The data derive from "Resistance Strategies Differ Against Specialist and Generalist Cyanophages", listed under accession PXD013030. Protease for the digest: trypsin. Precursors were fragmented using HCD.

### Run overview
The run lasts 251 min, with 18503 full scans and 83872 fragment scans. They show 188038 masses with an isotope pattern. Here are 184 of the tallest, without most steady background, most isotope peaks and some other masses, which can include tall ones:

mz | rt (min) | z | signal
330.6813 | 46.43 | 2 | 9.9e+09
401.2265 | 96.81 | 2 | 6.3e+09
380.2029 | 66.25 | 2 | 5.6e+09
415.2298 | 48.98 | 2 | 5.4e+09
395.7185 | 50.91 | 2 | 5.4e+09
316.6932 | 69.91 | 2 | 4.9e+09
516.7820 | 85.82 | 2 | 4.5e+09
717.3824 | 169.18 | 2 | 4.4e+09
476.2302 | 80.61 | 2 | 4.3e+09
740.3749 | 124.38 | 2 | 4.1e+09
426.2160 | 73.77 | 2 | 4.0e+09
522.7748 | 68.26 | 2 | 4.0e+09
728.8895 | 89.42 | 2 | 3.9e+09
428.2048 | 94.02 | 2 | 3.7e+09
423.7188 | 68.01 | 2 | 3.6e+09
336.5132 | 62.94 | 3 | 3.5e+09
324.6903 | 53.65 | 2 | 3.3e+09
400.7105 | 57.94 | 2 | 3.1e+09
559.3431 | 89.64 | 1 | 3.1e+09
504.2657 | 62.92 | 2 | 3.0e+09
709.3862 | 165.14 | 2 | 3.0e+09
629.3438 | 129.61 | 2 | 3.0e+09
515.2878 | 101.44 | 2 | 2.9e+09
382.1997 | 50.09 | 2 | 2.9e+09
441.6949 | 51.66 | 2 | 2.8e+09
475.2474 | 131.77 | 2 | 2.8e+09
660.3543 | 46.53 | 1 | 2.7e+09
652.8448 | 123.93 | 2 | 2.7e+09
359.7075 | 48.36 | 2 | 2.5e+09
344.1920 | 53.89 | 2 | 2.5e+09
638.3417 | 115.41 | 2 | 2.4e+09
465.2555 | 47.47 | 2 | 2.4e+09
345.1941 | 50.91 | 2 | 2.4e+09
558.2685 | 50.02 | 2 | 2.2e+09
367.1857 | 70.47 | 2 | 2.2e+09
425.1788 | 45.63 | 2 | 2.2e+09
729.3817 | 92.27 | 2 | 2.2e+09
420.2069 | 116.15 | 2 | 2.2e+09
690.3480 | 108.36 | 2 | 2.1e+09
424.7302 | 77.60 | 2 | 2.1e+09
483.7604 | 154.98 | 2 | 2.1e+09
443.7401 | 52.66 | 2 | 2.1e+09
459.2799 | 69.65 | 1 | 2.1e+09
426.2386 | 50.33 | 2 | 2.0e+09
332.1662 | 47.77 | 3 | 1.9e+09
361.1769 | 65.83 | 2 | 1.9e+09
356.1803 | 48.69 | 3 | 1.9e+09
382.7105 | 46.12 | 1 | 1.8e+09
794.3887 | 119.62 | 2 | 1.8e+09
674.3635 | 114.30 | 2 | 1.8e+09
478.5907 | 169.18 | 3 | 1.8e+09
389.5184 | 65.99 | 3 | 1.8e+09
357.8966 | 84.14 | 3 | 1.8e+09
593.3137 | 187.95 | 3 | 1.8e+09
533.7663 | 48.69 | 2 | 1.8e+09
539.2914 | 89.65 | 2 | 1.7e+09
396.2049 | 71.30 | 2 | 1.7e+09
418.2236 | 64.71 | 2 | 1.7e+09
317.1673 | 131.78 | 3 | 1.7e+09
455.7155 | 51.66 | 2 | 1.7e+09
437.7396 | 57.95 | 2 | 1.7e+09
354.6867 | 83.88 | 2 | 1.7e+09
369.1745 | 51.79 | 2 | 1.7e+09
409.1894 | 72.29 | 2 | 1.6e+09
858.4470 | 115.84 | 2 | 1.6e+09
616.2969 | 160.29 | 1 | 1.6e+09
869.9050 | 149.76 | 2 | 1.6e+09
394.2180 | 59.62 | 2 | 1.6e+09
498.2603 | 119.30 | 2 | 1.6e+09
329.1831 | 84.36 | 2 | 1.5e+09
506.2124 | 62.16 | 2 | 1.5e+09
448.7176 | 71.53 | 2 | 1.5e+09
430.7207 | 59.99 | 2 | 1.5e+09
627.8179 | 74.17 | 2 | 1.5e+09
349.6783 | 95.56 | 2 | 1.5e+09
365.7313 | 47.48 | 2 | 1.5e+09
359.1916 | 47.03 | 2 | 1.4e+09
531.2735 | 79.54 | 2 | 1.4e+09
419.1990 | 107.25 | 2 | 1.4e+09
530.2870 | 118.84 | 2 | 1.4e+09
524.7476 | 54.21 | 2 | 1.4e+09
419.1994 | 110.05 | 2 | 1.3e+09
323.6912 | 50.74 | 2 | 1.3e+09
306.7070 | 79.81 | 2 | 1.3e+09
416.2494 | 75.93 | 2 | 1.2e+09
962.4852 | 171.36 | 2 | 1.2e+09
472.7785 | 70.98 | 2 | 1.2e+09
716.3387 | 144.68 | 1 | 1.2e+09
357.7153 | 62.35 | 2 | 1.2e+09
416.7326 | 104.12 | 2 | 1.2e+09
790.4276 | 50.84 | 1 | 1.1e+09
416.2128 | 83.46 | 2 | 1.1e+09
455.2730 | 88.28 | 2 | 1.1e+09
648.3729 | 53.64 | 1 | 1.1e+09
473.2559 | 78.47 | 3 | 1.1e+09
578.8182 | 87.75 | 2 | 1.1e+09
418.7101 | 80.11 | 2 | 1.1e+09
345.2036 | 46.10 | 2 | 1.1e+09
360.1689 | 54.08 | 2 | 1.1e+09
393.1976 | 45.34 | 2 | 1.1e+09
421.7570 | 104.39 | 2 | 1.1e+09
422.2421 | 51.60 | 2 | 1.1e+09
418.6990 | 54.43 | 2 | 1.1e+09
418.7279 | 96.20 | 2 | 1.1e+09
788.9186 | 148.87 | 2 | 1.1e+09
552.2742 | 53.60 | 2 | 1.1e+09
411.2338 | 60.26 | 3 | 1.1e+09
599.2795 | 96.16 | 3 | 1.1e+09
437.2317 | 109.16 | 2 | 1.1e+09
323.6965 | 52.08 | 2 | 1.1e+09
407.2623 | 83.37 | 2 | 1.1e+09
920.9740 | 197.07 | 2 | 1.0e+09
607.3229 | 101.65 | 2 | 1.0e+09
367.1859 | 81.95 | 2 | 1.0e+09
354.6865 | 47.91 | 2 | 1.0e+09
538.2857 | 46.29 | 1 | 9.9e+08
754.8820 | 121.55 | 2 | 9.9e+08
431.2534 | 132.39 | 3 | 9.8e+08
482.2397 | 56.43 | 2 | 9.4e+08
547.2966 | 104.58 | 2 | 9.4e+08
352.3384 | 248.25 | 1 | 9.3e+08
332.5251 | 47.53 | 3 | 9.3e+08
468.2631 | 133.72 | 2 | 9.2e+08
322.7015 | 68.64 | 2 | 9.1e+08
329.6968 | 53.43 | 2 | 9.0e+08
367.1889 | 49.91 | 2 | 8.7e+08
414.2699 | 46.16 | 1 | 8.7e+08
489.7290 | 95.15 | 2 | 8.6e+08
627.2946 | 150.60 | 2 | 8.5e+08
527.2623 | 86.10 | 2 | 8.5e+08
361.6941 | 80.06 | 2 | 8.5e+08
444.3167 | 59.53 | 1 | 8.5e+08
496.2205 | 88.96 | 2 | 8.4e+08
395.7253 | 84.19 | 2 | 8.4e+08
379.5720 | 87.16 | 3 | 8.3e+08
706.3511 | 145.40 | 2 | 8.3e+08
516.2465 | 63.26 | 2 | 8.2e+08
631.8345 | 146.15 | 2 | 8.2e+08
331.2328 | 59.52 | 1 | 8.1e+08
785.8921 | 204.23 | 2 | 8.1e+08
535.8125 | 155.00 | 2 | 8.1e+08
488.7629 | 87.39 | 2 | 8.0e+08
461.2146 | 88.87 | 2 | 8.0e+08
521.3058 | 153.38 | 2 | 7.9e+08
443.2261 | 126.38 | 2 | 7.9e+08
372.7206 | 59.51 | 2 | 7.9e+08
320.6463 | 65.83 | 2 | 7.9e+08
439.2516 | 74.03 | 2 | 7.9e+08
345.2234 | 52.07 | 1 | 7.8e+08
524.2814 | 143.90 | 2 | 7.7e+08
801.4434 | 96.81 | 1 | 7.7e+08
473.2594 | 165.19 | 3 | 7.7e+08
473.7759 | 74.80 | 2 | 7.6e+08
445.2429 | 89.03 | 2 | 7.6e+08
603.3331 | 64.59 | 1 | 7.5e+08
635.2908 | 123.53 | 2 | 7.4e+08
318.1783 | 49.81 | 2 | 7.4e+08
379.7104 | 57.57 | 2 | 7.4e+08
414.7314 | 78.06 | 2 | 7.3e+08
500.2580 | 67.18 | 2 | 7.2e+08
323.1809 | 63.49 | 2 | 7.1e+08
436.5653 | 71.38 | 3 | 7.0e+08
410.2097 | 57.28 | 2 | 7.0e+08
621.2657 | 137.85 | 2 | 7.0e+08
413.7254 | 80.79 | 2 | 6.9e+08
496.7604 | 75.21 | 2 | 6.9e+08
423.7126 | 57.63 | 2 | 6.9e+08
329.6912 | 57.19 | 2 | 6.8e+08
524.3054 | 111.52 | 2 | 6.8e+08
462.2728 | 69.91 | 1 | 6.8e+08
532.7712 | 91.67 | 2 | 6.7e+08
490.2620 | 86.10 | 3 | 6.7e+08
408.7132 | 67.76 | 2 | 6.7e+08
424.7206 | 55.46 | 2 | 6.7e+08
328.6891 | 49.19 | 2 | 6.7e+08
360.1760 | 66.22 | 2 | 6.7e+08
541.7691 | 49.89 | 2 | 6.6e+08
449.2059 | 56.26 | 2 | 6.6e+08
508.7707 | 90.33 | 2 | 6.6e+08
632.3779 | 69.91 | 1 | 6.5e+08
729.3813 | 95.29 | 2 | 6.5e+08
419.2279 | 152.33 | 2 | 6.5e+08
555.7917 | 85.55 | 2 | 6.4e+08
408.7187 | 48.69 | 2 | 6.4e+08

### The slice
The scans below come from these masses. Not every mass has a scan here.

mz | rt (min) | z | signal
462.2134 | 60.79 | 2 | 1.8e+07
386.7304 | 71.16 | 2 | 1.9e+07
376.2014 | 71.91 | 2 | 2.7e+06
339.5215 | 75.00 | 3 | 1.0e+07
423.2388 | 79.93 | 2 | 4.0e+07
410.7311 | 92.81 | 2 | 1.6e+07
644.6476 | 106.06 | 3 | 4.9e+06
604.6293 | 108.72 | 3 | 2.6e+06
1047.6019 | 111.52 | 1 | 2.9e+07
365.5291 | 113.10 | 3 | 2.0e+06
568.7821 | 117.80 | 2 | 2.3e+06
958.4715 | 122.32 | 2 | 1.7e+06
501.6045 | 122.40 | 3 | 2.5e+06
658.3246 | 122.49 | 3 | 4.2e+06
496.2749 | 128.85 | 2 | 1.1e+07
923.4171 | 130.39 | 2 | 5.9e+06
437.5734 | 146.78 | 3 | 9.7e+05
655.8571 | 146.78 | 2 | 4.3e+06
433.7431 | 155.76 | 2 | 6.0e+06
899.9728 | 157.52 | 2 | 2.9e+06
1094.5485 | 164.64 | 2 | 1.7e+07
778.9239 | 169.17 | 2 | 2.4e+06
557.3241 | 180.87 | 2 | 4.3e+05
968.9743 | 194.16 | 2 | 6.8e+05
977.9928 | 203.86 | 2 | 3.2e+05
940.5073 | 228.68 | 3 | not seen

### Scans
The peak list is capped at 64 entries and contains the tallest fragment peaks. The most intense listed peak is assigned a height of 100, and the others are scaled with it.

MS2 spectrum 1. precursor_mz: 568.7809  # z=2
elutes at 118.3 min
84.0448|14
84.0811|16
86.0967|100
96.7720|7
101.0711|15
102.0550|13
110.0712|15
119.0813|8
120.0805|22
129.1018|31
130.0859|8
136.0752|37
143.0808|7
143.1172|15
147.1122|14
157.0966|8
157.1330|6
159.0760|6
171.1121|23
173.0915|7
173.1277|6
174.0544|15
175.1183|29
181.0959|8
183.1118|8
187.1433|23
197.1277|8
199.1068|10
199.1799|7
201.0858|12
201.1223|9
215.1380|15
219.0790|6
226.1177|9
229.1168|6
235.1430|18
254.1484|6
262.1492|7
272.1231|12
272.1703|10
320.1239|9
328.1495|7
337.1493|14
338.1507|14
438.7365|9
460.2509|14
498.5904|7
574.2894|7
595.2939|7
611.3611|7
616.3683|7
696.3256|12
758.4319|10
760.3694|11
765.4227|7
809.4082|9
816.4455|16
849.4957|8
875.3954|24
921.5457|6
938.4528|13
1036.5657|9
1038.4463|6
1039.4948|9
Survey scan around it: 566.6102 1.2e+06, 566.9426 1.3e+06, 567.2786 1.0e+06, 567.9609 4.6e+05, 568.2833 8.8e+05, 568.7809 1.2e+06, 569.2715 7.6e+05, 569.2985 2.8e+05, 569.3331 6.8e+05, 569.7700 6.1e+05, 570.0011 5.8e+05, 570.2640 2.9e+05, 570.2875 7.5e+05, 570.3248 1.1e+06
Fragment annotation: {"175.1183": "y1 +R", "696.3256": "y6", "809.4082": "y7 +I", "938.4528": "y8 +E", "1039.4948": "y9 +T", "199.1068": "b2 +PT", "328.1495": "b3 +E", "181.0959": "b2-H2O", "171.1121": "a2", "84.0448": "Imm-E-H2O", "86.0967": "Imm-L/I", "102.0550": "Imm-E", "120.0805": "Imm-F"}
Possible sequences:
1) PTEITAFSDR	0.90

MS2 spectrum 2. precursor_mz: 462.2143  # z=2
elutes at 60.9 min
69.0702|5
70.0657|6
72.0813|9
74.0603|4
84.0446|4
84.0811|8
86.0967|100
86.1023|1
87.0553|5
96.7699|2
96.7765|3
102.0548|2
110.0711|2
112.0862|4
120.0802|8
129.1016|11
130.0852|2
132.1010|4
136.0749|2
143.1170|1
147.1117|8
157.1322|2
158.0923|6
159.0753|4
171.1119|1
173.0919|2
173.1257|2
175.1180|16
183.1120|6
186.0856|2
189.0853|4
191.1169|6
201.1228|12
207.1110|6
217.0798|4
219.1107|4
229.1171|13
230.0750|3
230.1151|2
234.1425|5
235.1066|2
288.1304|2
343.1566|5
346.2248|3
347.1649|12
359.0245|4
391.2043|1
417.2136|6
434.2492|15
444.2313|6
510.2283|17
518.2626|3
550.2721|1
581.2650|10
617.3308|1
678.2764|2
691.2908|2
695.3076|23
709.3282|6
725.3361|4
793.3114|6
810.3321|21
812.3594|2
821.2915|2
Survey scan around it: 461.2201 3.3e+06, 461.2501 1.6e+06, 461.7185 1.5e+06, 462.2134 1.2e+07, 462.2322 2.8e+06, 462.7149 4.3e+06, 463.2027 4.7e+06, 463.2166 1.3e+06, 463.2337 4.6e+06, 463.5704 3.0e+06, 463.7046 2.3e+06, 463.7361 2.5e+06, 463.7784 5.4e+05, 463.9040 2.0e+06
Fragment annotation: {"175.1180": "y1 +R", "347.1649": "y3 +GD", "510.2283": "y4 +Y", "581.2650": "y5 +A", "695.3076": "y6 +N", "810.3321": "y7 +D", "229.1171": "b2 +ID", "343.1566": "b3 +N", "158.0923": "y1-NH3", "678.2764": "y6-NH3", "793.3114": "y7-NH3", "201.1228": "a2", "186.0856": "int NA", "207.1110": "int AY-CO", "230.0750": "int DN", "235.1066": "int AY", "86.0967": "Imm-L/I", "87.0553": "Imm-N", "112.0862": "Imm-R-NH3", "136.0749": "Imm-Y"}
Possible sequences:
1) IDNAYGDR	0.99

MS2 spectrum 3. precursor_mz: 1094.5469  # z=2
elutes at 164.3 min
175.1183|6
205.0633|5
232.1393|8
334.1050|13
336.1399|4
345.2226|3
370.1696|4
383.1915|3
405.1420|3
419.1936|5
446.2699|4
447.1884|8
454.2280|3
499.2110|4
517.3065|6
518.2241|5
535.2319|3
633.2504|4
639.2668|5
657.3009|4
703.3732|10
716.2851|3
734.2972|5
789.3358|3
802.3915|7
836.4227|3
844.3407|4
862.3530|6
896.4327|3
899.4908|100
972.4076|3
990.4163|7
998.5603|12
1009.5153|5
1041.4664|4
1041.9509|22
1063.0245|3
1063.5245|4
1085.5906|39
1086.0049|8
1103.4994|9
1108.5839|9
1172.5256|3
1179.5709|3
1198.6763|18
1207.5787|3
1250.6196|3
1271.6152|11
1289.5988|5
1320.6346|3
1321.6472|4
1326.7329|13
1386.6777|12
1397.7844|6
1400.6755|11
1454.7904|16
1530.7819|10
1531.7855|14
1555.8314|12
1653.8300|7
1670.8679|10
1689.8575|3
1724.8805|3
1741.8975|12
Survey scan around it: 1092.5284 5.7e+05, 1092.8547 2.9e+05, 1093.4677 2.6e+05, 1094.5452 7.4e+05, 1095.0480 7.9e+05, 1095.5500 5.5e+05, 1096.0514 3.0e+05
Fragment annotation: {"336.1399": "y3 +TSE", "535.2319": "y5 +AQ", "802.3915": "y8 +PAV", "896.4327": "b9", "1009.5153": "b10 +L", "1108.5839": "b11 +V", "1386.6777": "b13 +YD", "1653.8300": "b16 +PAV", "1724.8805": "b17 +A", "1086.0049": "parent-NH3^2+"}
Possible sequences:
1) ALGGHFQGQLVYDPAVAQTSE	0.75

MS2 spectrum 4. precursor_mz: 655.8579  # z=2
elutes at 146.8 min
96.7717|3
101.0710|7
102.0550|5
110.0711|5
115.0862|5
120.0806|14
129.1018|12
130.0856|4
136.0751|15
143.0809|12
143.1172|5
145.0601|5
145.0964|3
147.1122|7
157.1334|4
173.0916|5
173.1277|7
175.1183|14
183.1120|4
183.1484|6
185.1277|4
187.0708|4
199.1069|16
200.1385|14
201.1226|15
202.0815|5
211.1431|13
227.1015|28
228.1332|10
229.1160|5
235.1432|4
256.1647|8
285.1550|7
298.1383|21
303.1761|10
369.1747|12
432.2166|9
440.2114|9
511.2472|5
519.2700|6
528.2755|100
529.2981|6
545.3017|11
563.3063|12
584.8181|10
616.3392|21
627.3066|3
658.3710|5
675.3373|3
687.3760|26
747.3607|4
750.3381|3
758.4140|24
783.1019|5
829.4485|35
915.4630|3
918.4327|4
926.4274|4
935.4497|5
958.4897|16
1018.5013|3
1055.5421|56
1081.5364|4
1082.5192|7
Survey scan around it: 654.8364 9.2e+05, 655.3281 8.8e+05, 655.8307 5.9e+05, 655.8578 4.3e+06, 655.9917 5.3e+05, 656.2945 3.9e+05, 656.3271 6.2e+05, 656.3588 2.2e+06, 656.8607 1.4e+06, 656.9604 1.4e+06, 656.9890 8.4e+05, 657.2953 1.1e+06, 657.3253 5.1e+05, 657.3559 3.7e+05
Fragment annotation: {"175.1183": "y1 +R", "303.1761": "y2 +Q", "432.2166": "y3 +E", "545.3017": "y4 +L", "616.3392": "y5 +A", "687.3760": "y6 +A", "758.4140": "y7 +A", "829.4485": "y8 +A", "958.4897": "y9 +E", "1055.5421": "y10 +P", "528.2755": "y10^2+", "584.8181": "y11^2+ +L", "143.0809": "b2 +AA", "256.1647": "b3 +L", "519.2700": "y10-H2O^2+", "115.0862": "a2", "157.1334": "int AL-CO", "183.1484": "int LP-CO", "185.1277": "int AL", "199.1069": "int PE-CO", "211.1431": "int LP", "227.1015": "int PE", "285.1550": "int AAAA", "298.1383": "int PEA", "369.1747": "int PEAA", "440.2114": "int PEAAA", "511.2472": "int PEAAAA", "101.0710": "Imm-Q", "102.0550": "Imm-E"}
Possible sequences:
1) AALPEAAAALEQR	0.99

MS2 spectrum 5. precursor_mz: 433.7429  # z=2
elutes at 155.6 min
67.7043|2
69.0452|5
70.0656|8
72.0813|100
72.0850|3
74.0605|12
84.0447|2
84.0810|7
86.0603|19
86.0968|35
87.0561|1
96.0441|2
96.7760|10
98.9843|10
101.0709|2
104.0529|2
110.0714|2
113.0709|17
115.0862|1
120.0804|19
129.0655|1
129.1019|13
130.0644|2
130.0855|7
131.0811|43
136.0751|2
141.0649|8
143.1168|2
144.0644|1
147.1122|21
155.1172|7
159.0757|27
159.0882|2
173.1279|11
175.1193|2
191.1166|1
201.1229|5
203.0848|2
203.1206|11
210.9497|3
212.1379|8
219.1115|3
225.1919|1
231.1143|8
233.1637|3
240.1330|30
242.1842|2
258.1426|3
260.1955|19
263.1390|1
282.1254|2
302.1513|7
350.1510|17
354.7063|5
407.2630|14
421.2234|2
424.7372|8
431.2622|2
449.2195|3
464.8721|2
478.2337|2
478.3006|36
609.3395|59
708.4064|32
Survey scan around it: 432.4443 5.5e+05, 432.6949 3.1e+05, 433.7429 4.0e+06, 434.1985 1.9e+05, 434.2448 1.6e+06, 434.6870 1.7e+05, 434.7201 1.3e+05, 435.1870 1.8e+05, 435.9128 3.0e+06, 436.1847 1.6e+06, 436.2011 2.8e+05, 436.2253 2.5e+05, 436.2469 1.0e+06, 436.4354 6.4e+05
Fragment annotation: {"147.1122": "y1 +K", "260.1955": "y2 +L", "407.2630": "y3 +F", "478.3006": "y4 +A", "609.3395": "y5 +M", "708.4064": "y6 +V", "354.7063": "y6^2+", "159.0757": "b2 +GT", "258.1426": "b3 +V", "129.1019": "y1-H2O", "130.0855": "y1-NH3", "242.1842": "y2-H2O", "141.0649": "b2-H2O", "240.1330": "b3-H2O", "131.0811": "a2", "424.7372": "parent-H2O^2+", "173.1279": "int TV-CO", "191.1166": "int AF-CO", "201.1229": "int TV", "203.0848": "int MA", "203.1206": "int VM-CO", "219.1115": "int AF", "231.1143": "int VM", "302.1513": "int VMA", "350.1510": "int MAF", "449.2195": "int VMAF", "72.0813": "Imm-V", "74.0605": "Imm-T", "84.0810": "Imm-K-NH3", "86.0968": "Imm-L/I", "104.0529": "Imm-M", "120.0804": "Imm-F"}
Possible sequences:
1) GTVMAFLK	0.99

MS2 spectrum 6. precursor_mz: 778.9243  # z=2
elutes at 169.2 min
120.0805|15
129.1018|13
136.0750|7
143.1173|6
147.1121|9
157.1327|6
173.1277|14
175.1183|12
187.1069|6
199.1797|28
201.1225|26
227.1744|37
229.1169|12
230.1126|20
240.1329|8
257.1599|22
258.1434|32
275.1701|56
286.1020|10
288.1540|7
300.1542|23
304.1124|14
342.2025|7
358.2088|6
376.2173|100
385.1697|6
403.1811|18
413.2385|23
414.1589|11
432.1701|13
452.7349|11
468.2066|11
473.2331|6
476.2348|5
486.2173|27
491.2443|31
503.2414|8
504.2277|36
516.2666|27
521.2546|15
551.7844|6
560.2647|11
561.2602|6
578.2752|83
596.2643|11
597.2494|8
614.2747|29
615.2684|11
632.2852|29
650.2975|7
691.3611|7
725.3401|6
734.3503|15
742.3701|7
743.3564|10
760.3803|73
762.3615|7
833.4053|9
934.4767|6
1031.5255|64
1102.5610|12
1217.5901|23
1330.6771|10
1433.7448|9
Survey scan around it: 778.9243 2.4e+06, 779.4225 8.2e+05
Fragment annotation: {"175.1183": "y1 +R", "934.4767": "y9", "1031.5255": "y10 +P", "516.2666": "y10^2+", "1102.5610": "y11 +A", "551.7844": "y11^2+", "1217.5901": "y12 +D", "1330.6771": "y13 +I", "227.1744": "b2 +IL", "199.1797": "a2"}
Possible sequences:
1) ILIDAPC(cam)SGLGTLAR	0.90

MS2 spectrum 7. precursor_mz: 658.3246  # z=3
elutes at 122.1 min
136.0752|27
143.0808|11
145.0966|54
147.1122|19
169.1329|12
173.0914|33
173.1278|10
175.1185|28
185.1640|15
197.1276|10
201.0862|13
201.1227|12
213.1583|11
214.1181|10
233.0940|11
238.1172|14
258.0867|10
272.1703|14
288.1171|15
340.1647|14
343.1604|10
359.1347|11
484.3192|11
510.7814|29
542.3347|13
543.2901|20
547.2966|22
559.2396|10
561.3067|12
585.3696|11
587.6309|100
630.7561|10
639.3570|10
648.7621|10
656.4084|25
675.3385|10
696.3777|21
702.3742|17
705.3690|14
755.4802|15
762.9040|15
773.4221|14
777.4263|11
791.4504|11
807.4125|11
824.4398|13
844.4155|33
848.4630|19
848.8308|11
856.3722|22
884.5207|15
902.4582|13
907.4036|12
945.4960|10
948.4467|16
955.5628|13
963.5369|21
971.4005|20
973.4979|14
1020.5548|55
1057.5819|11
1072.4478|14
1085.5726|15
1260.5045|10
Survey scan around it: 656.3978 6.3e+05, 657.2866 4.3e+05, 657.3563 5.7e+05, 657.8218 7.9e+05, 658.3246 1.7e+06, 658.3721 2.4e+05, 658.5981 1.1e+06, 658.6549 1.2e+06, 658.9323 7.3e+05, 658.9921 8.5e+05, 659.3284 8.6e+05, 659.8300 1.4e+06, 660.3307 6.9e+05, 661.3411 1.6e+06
Fragment annotation: {"147.1122": "y1 +K", "639.3570": "y5", "696.3777": "y6 +G", "824.4398": "y7 +Q", "1020.5548": "y9 +PV", "510.7814": "y9^2+", "561.3067": "y10^2+ +T", "201.1227": "y2-NH3", "807.4125": "y7-NH3", "258.0867": "b3-H2O", "359.1347": "b4-H2O"}
Possible sequences:
1) GSMTMGSVTTPVQGNLH(cam)AK	0.35

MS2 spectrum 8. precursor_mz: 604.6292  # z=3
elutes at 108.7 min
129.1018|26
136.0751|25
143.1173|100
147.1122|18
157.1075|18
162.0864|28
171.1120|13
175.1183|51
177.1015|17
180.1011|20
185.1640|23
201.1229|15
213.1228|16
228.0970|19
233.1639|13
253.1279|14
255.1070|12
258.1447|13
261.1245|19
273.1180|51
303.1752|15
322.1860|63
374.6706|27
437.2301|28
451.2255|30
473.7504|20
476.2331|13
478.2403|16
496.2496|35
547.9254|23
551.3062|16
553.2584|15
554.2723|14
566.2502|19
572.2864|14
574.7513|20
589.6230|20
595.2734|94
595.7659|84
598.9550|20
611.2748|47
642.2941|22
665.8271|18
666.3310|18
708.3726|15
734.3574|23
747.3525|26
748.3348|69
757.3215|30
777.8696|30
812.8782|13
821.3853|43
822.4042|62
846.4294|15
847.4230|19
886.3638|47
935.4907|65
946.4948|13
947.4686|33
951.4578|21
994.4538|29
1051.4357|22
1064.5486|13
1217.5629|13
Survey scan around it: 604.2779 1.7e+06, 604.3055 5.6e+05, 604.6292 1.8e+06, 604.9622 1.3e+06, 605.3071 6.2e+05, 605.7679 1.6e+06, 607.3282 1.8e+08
Fragment annotation: {"175.1183": "y1 +R", "496.2496": "y4 +FSS", "611.2748": "y5 +D", "748.3348": "y6 +H", "374.6706": "y6^2+", "1217.5629": "y10", "665.8271": "y11^2+ +L", "734.3574": "y12^2+ +H", "777.8696": "y13^2+ +S", "821.3853": "y14^2+ +S", "547.9254": "y14^3+", "171.1120": "b1 +(cam)-L", "258.1447": "b2 +S", "951.4578": "b8", "476.2331": "b8^2+", "1064.5486": "b9 +I", "157.1075": "y1-H2O", "478.2403": "y4-H2O", "812.8782": "y14-NH3^2+", "143.1173": "a1", "598.9550": "parent-NH3^3+", "666.3310": "y11^2+ isotope"}
Possible sequences:
1) (cam)-LSSHLQNNIHDFSSR	0.80

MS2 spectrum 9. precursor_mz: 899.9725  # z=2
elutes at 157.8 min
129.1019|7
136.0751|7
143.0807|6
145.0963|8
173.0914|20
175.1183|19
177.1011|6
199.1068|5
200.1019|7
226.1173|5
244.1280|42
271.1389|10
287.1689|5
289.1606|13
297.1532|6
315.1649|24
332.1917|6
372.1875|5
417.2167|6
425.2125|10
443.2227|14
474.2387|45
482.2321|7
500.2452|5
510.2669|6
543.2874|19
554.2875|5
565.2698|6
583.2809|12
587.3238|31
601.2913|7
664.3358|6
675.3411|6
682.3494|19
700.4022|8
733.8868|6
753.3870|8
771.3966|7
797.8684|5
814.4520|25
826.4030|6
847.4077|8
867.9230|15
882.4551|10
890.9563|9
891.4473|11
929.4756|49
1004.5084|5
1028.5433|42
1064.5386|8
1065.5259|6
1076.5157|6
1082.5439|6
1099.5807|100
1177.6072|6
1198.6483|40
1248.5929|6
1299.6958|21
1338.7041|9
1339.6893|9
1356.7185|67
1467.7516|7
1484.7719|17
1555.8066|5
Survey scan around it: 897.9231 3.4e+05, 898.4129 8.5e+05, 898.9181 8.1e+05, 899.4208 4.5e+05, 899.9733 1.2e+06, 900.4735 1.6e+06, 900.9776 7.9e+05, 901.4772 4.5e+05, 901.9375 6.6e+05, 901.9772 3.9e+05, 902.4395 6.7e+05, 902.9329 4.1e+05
Fragment annotation: {"175.1183": "y1 +R", "289.1606": "y2 +N", "417.2167": "y3 +Q", "474.2387": "y4 +G", "587.3238": "y5 +L", "700.4022": "y6 +I", "814.4520": "y7 +N", "929.4756": "y8 +D", "1028.5433": "y9 +V", "1099.5807": "y10 +A", "1198.6483": "y11 +V", "1299.6958": "y12 +T", "1356.7185": "y13 +G", "1484.7719": "y14 +Q", "1555.8066": "y15 +A", "173.0914": "b2 +TA", "244.1280": "b3 +A", "315.1649": "b4 +A", "443.2227": "b5 +Q", "500.2452": "b6 +G", "601.2913": "b7 +T", "771.3966": "b9 +VA", "1082.5439": "y10-NH3", "1338.7041": "y13-H2O", "1339.6893": "y13-NH3", "1467.7516": "y14-NH3", "733.8868": "y14-H2O^2+", "226.1173": "b3-H2O", "297.1532": "b4-H2O", "425.2125": "b5-H2O", "482.2321": "b6-H2O", "583.2809": "b7-H2O", "682.3494": "b8-H2O", "753.3870": "b9-H2O", "145.0963": "a2", "287.1689": "a4", "890.9563": "parent-H2O^2+", "143.0807": "int AA", "200.1019": "int AQ", "271.1389": "int AAQ"}
Possible sequences:
1) TAAAQGTVAVDNILGQNR	0.99

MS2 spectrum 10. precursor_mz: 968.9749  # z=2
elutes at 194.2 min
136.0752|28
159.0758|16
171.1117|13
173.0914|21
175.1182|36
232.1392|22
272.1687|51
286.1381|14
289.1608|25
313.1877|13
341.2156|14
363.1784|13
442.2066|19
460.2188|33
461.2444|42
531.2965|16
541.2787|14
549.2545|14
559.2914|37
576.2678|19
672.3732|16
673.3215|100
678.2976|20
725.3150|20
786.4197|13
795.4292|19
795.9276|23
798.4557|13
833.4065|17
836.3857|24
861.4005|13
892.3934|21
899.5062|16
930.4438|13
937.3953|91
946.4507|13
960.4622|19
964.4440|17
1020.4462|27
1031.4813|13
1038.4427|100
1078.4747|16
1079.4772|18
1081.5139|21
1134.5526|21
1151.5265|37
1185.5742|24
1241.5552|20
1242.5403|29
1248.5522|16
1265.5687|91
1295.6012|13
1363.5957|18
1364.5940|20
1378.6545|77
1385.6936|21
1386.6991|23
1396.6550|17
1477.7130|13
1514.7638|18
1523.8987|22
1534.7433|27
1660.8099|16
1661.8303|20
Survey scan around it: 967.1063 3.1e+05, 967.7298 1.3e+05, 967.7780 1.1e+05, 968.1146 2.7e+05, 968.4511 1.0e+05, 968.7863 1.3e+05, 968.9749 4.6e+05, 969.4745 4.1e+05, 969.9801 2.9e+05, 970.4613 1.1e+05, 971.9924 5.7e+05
Fragment annotation: {"175.1182": "y1 +R", "232.1392": "y2 +G", "289.1608": "y3 +G", "725.3150": "y7", "937.3953": "y9 +PD", "1038.4427": "y10 +T", "1151.5265": "y11 +I", "576.2678": "y11^2+", "1265.5687": "y12 +N", "1378.6545": "y13 +I", "1477.7130": "y14 +V", "1534.7433": "y15 +G", "173.0914": "b2 +TA", "460.2188": "b5 +VMG", "559.2914": "b6 +V", "672.3732": "b7 +I", "786.4197": "b8 +N", "899.5062": "b9 +I", "1248.5522": "y12-NH3", "442.2066": "b5-H2O", "541.2787": "b6-H2O", "531.2965": "a6", "960.4622": "parent-NH3^2+", "171.1117": "int AV", "341.2156": "int INI"}
Possible sequences:
1) TAVMGVINITPDSFSDGGR	0.99

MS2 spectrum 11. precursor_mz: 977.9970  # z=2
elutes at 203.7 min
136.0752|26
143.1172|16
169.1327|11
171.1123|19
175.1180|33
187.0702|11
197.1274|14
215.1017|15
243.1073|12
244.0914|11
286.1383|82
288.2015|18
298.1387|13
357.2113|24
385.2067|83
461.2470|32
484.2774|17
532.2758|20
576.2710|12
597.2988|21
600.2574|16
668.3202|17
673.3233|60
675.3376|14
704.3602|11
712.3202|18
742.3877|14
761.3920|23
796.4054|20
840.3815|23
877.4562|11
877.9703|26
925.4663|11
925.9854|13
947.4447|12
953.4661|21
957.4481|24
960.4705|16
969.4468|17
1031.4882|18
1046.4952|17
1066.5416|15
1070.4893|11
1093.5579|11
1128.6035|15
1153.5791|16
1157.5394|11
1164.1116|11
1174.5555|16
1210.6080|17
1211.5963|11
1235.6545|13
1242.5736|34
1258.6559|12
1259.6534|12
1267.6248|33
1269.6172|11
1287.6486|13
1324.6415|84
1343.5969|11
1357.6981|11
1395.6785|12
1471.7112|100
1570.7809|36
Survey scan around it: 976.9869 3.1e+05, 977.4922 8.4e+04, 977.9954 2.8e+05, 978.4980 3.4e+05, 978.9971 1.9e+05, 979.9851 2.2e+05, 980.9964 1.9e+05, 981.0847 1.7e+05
Fragment annotation: {"175.1180": "y1 +R", "597.2988": "y5", "712.3202": "y6 +D", "840.3815": "y7 +Q", "953.4661": "y8 +L", "1066.5416": "y9 +L", "1153.5791": "y10 +S", "1210.6080": "y11 +G", "1267.6248": "y12 +G", "1324.6415": "y13 +G", "1471.7112": "y14 +F", "1570.7809": "y15 +V", "215.1017": "b2 +VD", "286.1383": "b3 +A", "385.2067": "b4 +V", "484.2774": "b5 +V", "357.2113": "a4", "143.1172": "int AV-CO", "171.1123": "int AV", "187.0702": "int DA", "244.0914": "int QD"}
Possible sequences:
1) VDAVVFGGGSLLQDSTSFR	0.99

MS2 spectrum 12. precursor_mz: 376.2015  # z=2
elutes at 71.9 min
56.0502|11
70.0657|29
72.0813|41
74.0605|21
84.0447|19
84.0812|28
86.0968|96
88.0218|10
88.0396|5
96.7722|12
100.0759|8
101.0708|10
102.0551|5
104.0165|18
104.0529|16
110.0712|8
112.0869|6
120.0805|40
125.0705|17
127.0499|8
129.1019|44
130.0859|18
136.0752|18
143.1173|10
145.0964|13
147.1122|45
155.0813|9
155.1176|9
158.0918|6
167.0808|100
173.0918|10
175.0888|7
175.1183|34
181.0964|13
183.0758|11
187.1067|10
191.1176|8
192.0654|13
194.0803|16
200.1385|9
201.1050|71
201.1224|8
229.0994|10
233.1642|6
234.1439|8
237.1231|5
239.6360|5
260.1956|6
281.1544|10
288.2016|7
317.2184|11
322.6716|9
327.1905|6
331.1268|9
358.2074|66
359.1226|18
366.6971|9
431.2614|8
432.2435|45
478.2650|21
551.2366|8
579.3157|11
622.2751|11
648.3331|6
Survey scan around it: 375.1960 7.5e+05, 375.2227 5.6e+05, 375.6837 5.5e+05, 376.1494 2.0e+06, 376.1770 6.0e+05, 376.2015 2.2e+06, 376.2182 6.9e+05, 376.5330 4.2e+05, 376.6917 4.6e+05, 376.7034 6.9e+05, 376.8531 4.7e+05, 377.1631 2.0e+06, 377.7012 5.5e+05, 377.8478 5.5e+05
Fragment annotation: {"147.1122": "y1 +K", "234.1439": "y2 +S", "478.2650": "y4 +PF", "239.6360": "y4^2+", "579.3157": "y5 +T", "173.0918": "b2 +AT", "129.1019": "y1-H2O", "130.0859": "y1-NH3", "281.1544": "y5-H2O^2+", "155.0813": "b2-H2O", "145.0964": "a2", "70.0657": "Imm-P", "74.0605": "Imm-T", "84.0812": "Imm-K-NH3", "120.0805": "Imm-F"}
Possible sequences:
1) ATTPFSK	0.95

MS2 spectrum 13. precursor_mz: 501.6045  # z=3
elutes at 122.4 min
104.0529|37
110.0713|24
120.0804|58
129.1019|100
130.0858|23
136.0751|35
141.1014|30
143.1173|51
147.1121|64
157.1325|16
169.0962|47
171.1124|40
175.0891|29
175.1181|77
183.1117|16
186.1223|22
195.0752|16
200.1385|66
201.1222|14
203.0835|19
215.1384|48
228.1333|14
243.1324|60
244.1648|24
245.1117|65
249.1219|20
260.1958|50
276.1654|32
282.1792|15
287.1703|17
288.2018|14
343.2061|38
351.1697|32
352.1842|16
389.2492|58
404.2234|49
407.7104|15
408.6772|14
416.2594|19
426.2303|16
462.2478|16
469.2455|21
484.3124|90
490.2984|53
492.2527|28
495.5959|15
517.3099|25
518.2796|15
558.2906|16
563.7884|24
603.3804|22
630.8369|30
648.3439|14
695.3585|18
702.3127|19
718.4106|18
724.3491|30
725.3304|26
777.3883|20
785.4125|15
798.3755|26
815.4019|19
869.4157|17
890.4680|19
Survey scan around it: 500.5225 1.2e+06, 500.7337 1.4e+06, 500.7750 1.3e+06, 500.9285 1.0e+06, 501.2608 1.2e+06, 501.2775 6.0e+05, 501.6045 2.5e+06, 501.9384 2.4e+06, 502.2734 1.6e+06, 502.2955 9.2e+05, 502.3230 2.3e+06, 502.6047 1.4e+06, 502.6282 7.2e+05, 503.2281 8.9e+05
Fragment annotation: {"175.1181": "y1 +R", "404.2234": "y4 +GTA", "517.3099": "y5 +L", "648.3439": "y6 +M", "777.3883": "y7 +E", "890.4680": "y8 +L", "630.8369": "y11^2+ +NAK(cam)", "695.3585": "y12^2+ +E", "243.1324": "b2 +LE", "215.1384": "a2", "495.5959": "parent-H2O^3+", "104.0529": "Imm-M"}
Possible sequences:
1) LENAK(cam)LEMLGTAR	0.70

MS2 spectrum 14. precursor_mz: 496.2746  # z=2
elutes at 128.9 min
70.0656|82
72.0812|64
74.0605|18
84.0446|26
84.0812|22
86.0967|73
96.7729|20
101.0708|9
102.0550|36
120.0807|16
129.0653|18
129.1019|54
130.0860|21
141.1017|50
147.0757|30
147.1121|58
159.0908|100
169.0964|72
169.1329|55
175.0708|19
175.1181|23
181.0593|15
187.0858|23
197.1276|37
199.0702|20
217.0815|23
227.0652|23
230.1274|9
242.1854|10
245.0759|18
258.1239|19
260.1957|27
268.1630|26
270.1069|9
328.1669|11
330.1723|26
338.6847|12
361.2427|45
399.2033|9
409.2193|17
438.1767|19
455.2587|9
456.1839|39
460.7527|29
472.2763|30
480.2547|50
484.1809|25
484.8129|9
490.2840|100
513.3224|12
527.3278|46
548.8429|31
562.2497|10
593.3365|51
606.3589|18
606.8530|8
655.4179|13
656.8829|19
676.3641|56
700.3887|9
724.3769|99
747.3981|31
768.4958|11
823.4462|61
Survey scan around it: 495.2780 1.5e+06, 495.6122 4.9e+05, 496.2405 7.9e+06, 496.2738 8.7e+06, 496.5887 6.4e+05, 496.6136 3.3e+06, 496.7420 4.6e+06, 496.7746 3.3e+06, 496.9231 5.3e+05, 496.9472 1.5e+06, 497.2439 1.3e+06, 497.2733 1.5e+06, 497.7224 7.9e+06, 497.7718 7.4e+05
Fragment annotation: {"175.1181": "y1 +R", "409.2193": "y3 +AY", "480.2547": "y4 +A", "593.3365": "y5 +L", "724.3769": "y6 +M", "823.4462": "y7 +V", "460.7527": "y8^2+ +P", "169.0964": "b2 +AP", "268.1630": "b3 +V", "399.2033": "b4 +M", "141.1017": "a2", "328.1669": "int PVM", "70.0656": "Imm-P", "72.0812": "Imm-V", "86.0967": "Imm-L/I"}
Possible sequences:
1) APVMLAAYR	0.99
Probable second peptide in the scan: EDAWETLK [z=2] - y1 147.1121, b2 245.0759, y2 260.1957, y3 361.2427, y4 490.2840, y5 676.3641, y6 747.3981

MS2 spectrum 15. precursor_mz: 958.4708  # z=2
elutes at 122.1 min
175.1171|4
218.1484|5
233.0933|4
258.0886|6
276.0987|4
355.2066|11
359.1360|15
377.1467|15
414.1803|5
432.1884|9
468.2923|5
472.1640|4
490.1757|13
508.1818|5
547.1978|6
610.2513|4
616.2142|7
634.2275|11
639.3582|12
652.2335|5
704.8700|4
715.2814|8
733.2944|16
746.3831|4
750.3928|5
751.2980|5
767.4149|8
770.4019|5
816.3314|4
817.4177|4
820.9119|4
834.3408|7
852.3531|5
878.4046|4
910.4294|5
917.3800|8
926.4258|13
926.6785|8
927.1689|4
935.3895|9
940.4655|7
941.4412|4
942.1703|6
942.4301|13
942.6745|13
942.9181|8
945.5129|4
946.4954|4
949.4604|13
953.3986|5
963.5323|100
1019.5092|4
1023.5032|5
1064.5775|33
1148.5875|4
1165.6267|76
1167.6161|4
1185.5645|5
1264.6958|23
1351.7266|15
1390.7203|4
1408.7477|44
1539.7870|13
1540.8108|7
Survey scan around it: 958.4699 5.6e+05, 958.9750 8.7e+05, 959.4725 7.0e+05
Fragment annotation: {"218.1484": "y2 +AK", "355.2066": "y3 +H", "468.2923": "y4 +L", "639.3582": "y6 +GN", "767.4149": "y7 +Q", "963.5323": "y9 +PV", "1064.5775": "y10 +T", "1165.6267": "y11 +T", "1264.6958": "y12 +V", "1351.7266": "y13 +S", "1408.7477": "y14 +G", "704.8700": "y14^2+", "1539.7870": "y15 +M", "770.4019": "y15^2+", "820.9119": "y16^2+ +T", "276.0987": "b3 +GSM", "377.1467": "b4 +T", "508.1818": "b5 +M", "652.2335": "b7 +GS", "751.2980": "b8 +V", "852.3531": "b9 +T", "953.3986": "b10 +T", "750.3928": "y7-NH3", "946.4954": "y9-NH3", "1148.5875": "y11-NH3", "1390.7203": "y14-H2O", "258.0886": "b3-H2O", "359.1360": "b4-H2O", "490.1757": "b5-H2O", "547.1978": "b6-H2O", "634.2275": "b7-H2O", "733.2944": "b8-H2O", "834.3408": "b9-H2O", "935.3895": "b10-H2O", "949.4604": "parent-H2O^2+", "233.0933": "int MT"}
Possible sequences:
1) GSMTMGSVTTPVQGNLHAK	0.99

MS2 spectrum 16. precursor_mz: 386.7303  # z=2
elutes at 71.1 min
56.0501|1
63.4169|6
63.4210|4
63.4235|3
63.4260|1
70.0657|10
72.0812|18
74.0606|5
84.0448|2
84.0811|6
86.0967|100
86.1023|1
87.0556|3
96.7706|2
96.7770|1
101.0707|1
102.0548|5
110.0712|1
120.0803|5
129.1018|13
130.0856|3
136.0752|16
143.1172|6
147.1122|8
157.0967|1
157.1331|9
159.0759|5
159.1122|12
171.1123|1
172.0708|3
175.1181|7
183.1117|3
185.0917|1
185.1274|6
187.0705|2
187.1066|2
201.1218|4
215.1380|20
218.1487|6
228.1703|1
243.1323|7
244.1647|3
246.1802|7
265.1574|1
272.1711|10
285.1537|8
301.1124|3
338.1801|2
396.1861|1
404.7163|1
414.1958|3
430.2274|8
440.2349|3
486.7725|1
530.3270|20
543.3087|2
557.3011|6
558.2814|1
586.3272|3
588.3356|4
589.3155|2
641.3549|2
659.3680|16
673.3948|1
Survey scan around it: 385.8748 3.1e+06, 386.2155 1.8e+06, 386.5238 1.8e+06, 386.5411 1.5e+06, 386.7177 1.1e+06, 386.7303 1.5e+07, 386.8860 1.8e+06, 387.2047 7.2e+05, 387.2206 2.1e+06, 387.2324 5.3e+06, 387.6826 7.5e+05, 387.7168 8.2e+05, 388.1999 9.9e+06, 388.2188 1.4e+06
Fragment annotation: {"147.1122": "y1 +K", "246.1802": "y2 +V", "530.3270": "y5 +GNI", "659.3680": "y6 +E", "243.1323": "b2 +LE", "414.1958": "b4 +GN", "129.1018": "y1-H2O", "130.0856": "y1-NH3", "228.1703": "y2-H2O", "641.3549": "y6-H2O", "396.1861": "b4-H2O", "215.1380": "a2", "159.0759": "int EG-CO", "172.0708": "int GN", "187.0705": "int EG", "285.1537": "int GNI", "301.1124": "int EGN", "72.0812": "Imm-V", "84.0448": "Imm-E-H2O", "84.0811": "Imm-K-NH3", "86.0967": "Imm-L/I", "87.0556": "Imm-N", "102.0548": "Imm-E"}
Possible sequences:
1) LEGNIVK	0.80
2) LEGNLVK	0.15

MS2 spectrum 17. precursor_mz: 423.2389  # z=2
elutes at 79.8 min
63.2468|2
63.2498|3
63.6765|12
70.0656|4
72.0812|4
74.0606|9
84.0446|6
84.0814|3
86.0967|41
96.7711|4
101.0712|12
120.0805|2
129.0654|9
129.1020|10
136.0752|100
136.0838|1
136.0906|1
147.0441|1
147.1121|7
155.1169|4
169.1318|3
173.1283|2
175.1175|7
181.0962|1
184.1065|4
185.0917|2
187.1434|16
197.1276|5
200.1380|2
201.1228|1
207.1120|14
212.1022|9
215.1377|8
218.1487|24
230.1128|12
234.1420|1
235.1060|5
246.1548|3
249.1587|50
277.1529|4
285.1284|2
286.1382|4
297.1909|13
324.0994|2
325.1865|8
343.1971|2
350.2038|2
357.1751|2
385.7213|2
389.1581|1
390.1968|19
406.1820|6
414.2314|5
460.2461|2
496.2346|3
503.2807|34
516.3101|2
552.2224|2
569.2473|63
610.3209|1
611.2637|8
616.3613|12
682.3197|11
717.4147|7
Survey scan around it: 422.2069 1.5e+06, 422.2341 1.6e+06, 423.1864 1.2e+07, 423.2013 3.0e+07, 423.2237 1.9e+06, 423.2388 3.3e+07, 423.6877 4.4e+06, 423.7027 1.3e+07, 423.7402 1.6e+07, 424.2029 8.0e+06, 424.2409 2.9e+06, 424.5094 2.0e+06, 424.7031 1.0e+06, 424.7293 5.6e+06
Fragment annotation: {"147.1121": "y1 +K", "218.1487": "y2 +A", "390.1968": "y4 +GD", "503.2807": "y5 +I", "616.3613": "y6 +L", "717.4147": "y7 +T", "129.0654": "b2 +GA", "230.1128": "b3 +T", "343.1971": "b4 +L", "129.1020": "y1-H2O", "200.1380": "y2-H2O", "201.1228": "y2-NH3", "350.2038": "y7-H2O^2+", "385.7213": "y8-H2O^2+", "212.1022": "b3-H2O", "325.1865": "b4-H2O", "610.3209": "b7-H2O", "101.0712": "a2", "414.2314": "parent-H2O^2+", "286.1382": "int IGD", "357.1751": "int IGDA", "74.0606": "Imm-T", "84.0814": "Imm-K-NH3", "86.0967": "Imm-L/I"}
Possible sequences:
1) GATLIGDAK	0.99

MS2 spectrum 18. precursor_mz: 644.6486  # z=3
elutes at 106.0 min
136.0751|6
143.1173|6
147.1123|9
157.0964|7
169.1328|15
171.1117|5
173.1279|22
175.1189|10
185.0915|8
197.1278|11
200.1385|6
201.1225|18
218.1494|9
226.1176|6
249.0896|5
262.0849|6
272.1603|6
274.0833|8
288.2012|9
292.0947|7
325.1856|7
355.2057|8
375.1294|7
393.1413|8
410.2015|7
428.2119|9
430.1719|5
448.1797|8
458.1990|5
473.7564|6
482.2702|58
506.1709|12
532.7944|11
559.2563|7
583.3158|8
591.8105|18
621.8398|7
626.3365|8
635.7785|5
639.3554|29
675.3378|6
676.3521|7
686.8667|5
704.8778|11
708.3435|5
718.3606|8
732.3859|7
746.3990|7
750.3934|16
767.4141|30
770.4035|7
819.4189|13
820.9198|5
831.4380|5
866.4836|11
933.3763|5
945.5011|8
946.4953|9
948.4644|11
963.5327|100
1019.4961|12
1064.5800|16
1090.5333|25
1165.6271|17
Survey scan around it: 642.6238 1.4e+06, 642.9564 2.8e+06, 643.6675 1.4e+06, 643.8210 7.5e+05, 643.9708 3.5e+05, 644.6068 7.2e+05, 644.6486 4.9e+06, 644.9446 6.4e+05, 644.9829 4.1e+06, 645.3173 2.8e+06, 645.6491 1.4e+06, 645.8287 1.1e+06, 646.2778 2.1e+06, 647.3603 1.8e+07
Compared with scan 15, this peptide measures about 16.00 Da heavier. The peaks in common include scan 15's y6, y7, y9, y10, y11, y14^2+, y15^2+ and y16^2+. Shifted by that mass: scan 15's b3 to 292.0947, b4 to 393.1413.
Fragment annotation: {"147.1123": "y1 +K", "218.1494": "y2 +A", "355.2057": "y3 +H", "639.3554": "y6 +GNL", "767.4141": "y7 +Q", "866.4836": "y8 +V", "963.5327": "y9 +P", "482.2702": "y9^2+", "1064.5800": "y10 +T", "532.7944": "y10^2+", "1165.6271": "y11 +T", "583.3158": "y11^2+", "704.8778": "y14^2+ +GSV", "770.4035": "y15^2+ +M", "820.9198": "y16^2+ +T", "292.0947": "b3 +GSM(ox)", "393.1413": "b4 +T", "200.1385": "y2-H2O", "201.1225": "y2-NH3", "750.3934": "y7-NH3", "473.7564": "y9-NH3^2+", "274.0833": "b3-H2O", "375.1294": "b4-H2O", "506.1709": "b5-H2O", "169.1328": "int PV-CO", "197.1278": "int PV", "249.0896": "int M(ox)T", "325.1856": "int PVQ"}
Possible sequences:
1) GSM(ox)TMGSVTTPVQGNLHAK	0.99

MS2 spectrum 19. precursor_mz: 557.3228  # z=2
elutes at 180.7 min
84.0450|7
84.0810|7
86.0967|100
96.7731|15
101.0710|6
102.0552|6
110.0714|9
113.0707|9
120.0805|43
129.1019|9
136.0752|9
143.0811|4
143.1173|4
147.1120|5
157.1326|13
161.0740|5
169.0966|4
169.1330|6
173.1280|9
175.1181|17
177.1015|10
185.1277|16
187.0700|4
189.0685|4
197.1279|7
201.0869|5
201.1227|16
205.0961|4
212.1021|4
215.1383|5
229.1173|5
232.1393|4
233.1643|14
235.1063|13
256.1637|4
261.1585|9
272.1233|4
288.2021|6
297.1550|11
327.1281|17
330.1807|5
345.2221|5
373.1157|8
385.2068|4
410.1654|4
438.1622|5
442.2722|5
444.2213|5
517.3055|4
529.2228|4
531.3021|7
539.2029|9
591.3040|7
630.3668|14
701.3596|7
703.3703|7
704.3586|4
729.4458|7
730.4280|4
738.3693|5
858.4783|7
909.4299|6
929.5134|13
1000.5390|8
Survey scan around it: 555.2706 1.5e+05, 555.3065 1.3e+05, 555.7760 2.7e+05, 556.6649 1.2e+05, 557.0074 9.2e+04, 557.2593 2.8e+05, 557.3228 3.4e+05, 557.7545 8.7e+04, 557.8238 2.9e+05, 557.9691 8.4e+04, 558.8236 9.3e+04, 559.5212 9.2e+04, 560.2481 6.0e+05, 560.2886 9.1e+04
Fragment annotation: {"175.1181": "y1 +R", "288.2021": "y2 +L", "531.3021": "y4 +GW", "630.3668": "y5 +V", "729.4458": "y6 +V", "858.4783": "y7 +E", "929.5134": "y8 +A", "185.1277": "b2 +IA", "256.1637": "b3 +A", "385.2068": "b4 +E", "157.1326": "a2", "272.1233": "int AAE", "84.0450": "Imm-E-H2O", "86.0967": "Imm-L/I", "102.0552": "Imm-E"}
Possible sequences:
1) IAAEVVGWLR	0.99

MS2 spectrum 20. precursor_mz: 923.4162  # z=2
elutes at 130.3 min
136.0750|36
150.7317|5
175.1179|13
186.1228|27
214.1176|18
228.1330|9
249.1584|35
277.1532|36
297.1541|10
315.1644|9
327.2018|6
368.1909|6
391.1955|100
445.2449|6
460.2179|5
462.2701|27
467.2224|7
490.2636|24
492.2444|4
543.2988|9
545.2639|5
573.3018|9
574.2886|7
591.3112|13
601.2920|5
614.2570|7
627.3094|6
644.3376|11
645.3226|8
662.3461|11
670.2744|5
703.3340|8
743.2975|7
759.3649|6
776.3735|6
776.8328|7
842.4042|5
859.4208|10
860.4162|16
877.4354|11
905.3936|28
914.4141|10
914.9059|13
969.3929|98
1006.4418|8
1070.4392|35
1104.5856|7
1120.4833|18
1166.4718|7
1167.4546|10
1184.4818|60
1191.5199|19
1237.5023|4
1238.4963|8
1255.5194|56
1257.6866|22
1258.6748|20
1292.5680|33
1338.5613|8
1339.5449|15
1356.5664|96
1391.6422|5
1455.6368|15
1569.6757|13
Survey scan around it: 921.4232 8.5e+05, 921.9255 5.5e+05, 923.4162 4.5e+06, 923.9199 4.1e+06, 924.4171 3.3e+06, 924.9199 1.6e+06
Fragment annotation: {"175.1179": "y1 +R", "467.2224": "y3 +YE", "614.2570": "y4 +M(ox)", "743.2975": "y5 +E", "969.3929": "y7 +PE", "1070.4392": "y8 +T", "1184.4818": "y9 +N", "1255.5194": "y10 +A", "1356.5664": "y11 +T", "1455.6368": "y12 +V", "1569.6757": "y13 +N", "277.1532": "b2 +YL", "391.1955": "b3 +N", "490.2636": "b4 +V", "591.3112": "b5 +T", "662.3461": "b6 +A", "877.4354": "b8 +NT", "905.3936": "y7-CH4SO", "1006.4418": "y8-CH4SO", "1120.4833": "y9-CH4SO", "1166.4718": "y9-H2O", "1167.4546": "y9-NH3", "1191.5199": "y10-CH4SO", "1237.5023": "y10-H2O", "1238.4963": "y10-NH3", "1292.5680": "y11-CH4SO", "1338.5613": "y11-H2O", "1339.5449": "y11-NH3", "670.2744": "y11-NH3^2+", "1391.6422": "y12-CH4SO", "776.8328": "y13-NH3^2+", "573.3018": "b5-H2O", "574.2886": "b5-NH3", "644.3376": "b6-H2O", "645.3226": "b6-NH3", "759.3649": "b7-NH3", "859.4208": "b8-H2O", "860.4162": "b8-NH3", "249.1584": "a2", "462.2701": "a4", "914.4141": "parent-H2O^2+", "914.9059": "parent-NH3^2+", "186.1228": "int NV-CO", "214.1176": "int NV", "228.1330": "int LN", "297.1541": "int NVT-H2O", "315.1644": "int NVT", "327.2018": "int LNV", "136.0750": "Imm-Y"}
Possible sequences:
1) YLNVTANTPEEM(ox)YER	0.99

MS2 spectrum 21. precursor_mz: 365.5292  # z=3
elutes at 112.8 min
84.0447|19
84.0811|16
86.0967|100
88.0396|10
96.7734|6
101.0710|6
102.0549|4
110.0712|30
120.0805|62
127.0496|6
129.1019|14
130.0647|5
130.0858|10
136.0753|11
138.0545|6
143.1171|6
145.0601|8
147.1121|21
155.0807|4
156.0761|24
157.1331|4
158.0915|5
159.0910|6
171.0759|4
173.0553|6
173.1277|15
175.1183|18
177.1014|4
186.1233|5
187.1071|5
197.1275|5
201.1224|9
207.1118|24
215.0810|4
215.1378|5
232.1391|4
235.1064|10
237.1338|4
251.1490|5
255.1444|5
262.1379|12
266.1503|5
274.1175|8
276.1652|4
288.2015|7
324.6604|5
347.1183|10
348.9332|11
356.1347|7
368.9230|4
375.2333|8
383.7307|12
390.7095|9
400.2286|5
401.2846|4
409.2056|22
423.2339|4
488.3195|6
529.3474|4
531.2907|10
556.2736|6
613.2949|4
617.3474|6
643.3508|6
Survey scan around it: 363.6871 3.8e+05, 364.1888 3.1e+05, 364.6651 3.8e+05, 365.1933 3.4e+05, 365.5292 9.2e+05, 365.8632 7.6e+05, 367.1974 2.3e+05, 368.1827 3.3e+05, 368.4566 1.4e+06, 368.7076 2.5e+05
Fragment annotation: {"156.0761": "y1 +H", "255.1444": "y2 +V", "643.3508": "y5 +FLQ", "390.7095": "y6^2+ +H", "237.1338": "y2-H2O", "84.0447": "Imm-Q-NH3", "86.0967": "Imm-L/I", "101.0710": "Imm-Q", "110.0712": "Imm-H", "120.0805": "Imm-F"}
Possible sequences:
1) TNVHFLQVH	0.45

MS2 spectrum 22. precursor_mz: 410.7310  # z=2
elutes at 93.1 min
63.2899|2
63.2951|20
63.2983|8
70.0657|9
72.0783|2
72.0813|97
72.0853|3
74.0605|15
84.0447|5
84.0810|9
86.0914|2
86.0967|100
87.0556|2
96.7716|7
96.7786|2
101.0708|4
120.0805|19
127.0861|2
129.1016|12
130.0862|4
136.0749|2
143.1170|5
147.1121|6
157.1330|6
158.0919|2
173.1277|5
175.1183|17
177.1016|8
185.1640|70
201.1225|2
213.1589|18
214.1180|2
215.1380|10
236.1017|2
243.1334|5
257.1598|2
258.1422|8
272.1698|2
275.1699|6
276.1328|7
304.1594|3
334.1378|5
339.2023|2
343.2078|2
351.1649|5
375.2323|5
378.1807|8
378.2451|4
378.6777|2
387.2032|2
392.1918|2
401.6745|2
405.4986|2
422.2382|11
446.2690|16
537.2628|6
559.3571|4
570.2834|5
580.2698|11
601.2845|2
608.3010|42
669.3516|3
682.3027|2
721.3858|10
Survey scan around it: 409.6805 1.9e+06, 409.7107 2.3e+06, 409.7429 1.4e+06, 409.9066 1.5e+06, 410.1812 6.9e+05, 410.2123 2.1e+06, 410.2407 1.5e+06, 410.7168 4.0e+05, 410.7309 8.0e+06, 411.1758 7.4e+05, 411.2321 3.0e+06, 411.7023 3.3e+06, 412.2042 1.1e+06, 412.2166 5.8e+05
Fragment annotation: {"147.1121": "y1 +K", "275.1699": "y2 +Q", "422.2382": "y3 +F", "537.2628": "y4 +D", "608.3010": "y5 +A", "721.3858": "y6 +L", "213.1589": "b2 +VL", "129.1016": "y1-H2O", "130.0862": "y1-NH3", "257.1598": "y2-H2O", "258.1422": "y2-NH3", "185.1640": "a2", "276.1328": "int FQ", "334.1378": "int ADF", "72.0813": "Imm-V", "84.0447": "Imm-Q-NH3", "84.0810": "Imm-K-NH3", "86.0967": "Imm-L/I", "101.0708": "Imm-Q", "120.0805": "Imm-F"}
Possible sequences:
1) VLADFQK	0.99

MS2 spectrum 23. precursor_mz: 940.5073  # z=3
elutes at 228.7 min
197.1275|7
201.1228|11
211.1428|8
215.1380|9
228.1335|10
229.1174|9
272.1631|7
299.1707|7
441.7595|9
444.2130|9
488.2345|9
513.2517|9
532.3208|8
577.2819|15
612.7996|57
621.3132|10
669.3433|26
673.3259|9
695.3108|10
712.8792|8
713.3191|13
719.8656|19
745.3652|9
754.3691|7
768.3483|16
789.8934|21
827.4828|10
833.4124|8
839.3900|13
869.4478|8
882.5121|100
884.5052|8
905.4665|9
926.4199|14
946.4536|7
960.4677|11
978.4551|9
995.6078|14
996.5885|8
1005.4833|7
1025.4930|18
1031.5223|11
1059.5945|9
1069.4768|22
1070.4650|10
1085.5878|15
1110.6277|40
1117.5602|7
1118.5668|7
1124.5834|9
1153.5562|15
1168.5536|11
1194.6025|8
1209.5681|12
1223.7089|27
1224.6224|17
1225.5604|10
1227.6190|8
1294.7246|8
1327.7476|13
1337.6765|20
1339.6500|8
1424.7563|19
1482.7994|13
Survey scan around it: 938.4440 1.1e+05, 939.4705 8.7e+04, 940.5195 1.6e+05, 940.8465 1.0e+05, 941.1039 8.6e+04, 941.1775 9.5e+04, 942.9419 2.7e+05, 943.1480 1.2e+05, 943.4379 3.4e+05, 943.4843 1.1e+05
Fragment annotation: {"882.5121": "y9", "441.7595": "y9^2+", "995.6078": "y10 +I", "1110.6277": "y11 +D", "1223.7089": "y12 +L", "1294.7246": "y13 +A", "1482.7994": "y15 +TS", "768.3483": "b7", "926.4199": "b9 +SA", "1025.4930": "b10 +V", "513.2517": "b10^2+", "1153.5562": "b11 +Q", "577.2819": "b11^2+", "612.7996": "b12^2+ +A", "1337.6765": "b13 +I", "669.3433": "b13^2+", "719.8656": "b14^2+ +T", "754.3691": "b15-H2O^2+", "789.8934": "b16-H2O^2+", "197.1275": "int PV", "201.1228": "int LD-CO", "211.1428": "int IP", "215.1380": "int IT", "228.1335": "int VQ", "229.1174": "int LD", "299.1707": "int AVQ"}
Possible sequences:
1) RGEPVNDSAVQAITSALDIPVQLGGGVR	0.90

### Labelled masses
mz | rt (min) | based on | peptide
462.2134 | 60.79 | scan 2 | IDNAYGDR
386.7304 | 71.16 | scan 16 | LEGNIVK (I or L uncertain)
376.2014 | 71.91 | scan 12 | ATTPFSK
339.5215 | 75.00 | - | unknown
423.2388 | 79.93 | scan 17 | GATLIGDAK
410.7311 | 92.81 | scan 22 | VLADFQK
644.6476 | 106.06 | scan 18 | GSM(ox)TMGSVTTPVQGNLHAK
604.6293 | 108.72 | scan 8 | (cam)-LSSHLQNNIHDFSSR (uncertain)
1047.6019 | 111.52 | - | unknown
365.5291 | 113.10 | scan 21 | TNVHFLQVH (only a guess)
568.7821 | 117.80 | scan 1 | PTEITAFSDR
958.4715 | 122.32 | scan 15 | GSMTMGSVTTPVQGNLHAK
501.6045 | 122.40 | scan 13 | LENAK(cam)LEMLGTAR (uncertain)
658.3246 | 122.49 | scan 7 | GSMTMGSVTTPVQGNLH(cam)AK (only a guess)
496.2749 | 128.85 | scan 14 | APVMLAAYR
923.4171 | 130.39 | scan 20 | YLNVTANTPEEM(ox)YER
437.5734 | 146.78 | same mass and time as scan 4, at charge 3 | AALPEAAAALEQR
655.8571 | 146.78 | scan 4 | AALPEAAAALEQR
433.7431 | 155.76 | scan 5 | GTVMAFLK
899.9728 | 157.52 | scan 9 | TAAAQGTVAVDNILGQNR
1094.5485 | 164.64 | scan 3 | ALGGHFQGQLVYDPAVAQTSE (uncertain)
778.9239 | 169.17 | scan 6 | ILIDAPC(cam)SGLGTLAR
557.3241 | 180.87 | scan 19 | IAAEVVGWLR
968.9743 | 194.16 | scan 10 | TAVMGVINITPDSFSDGGR
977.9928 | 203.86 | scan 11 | VDAVVFGGGSLLQDSTSFR
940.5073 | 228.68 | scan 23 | RGEPVNDSAVQAITSALDIPVQLGGGVR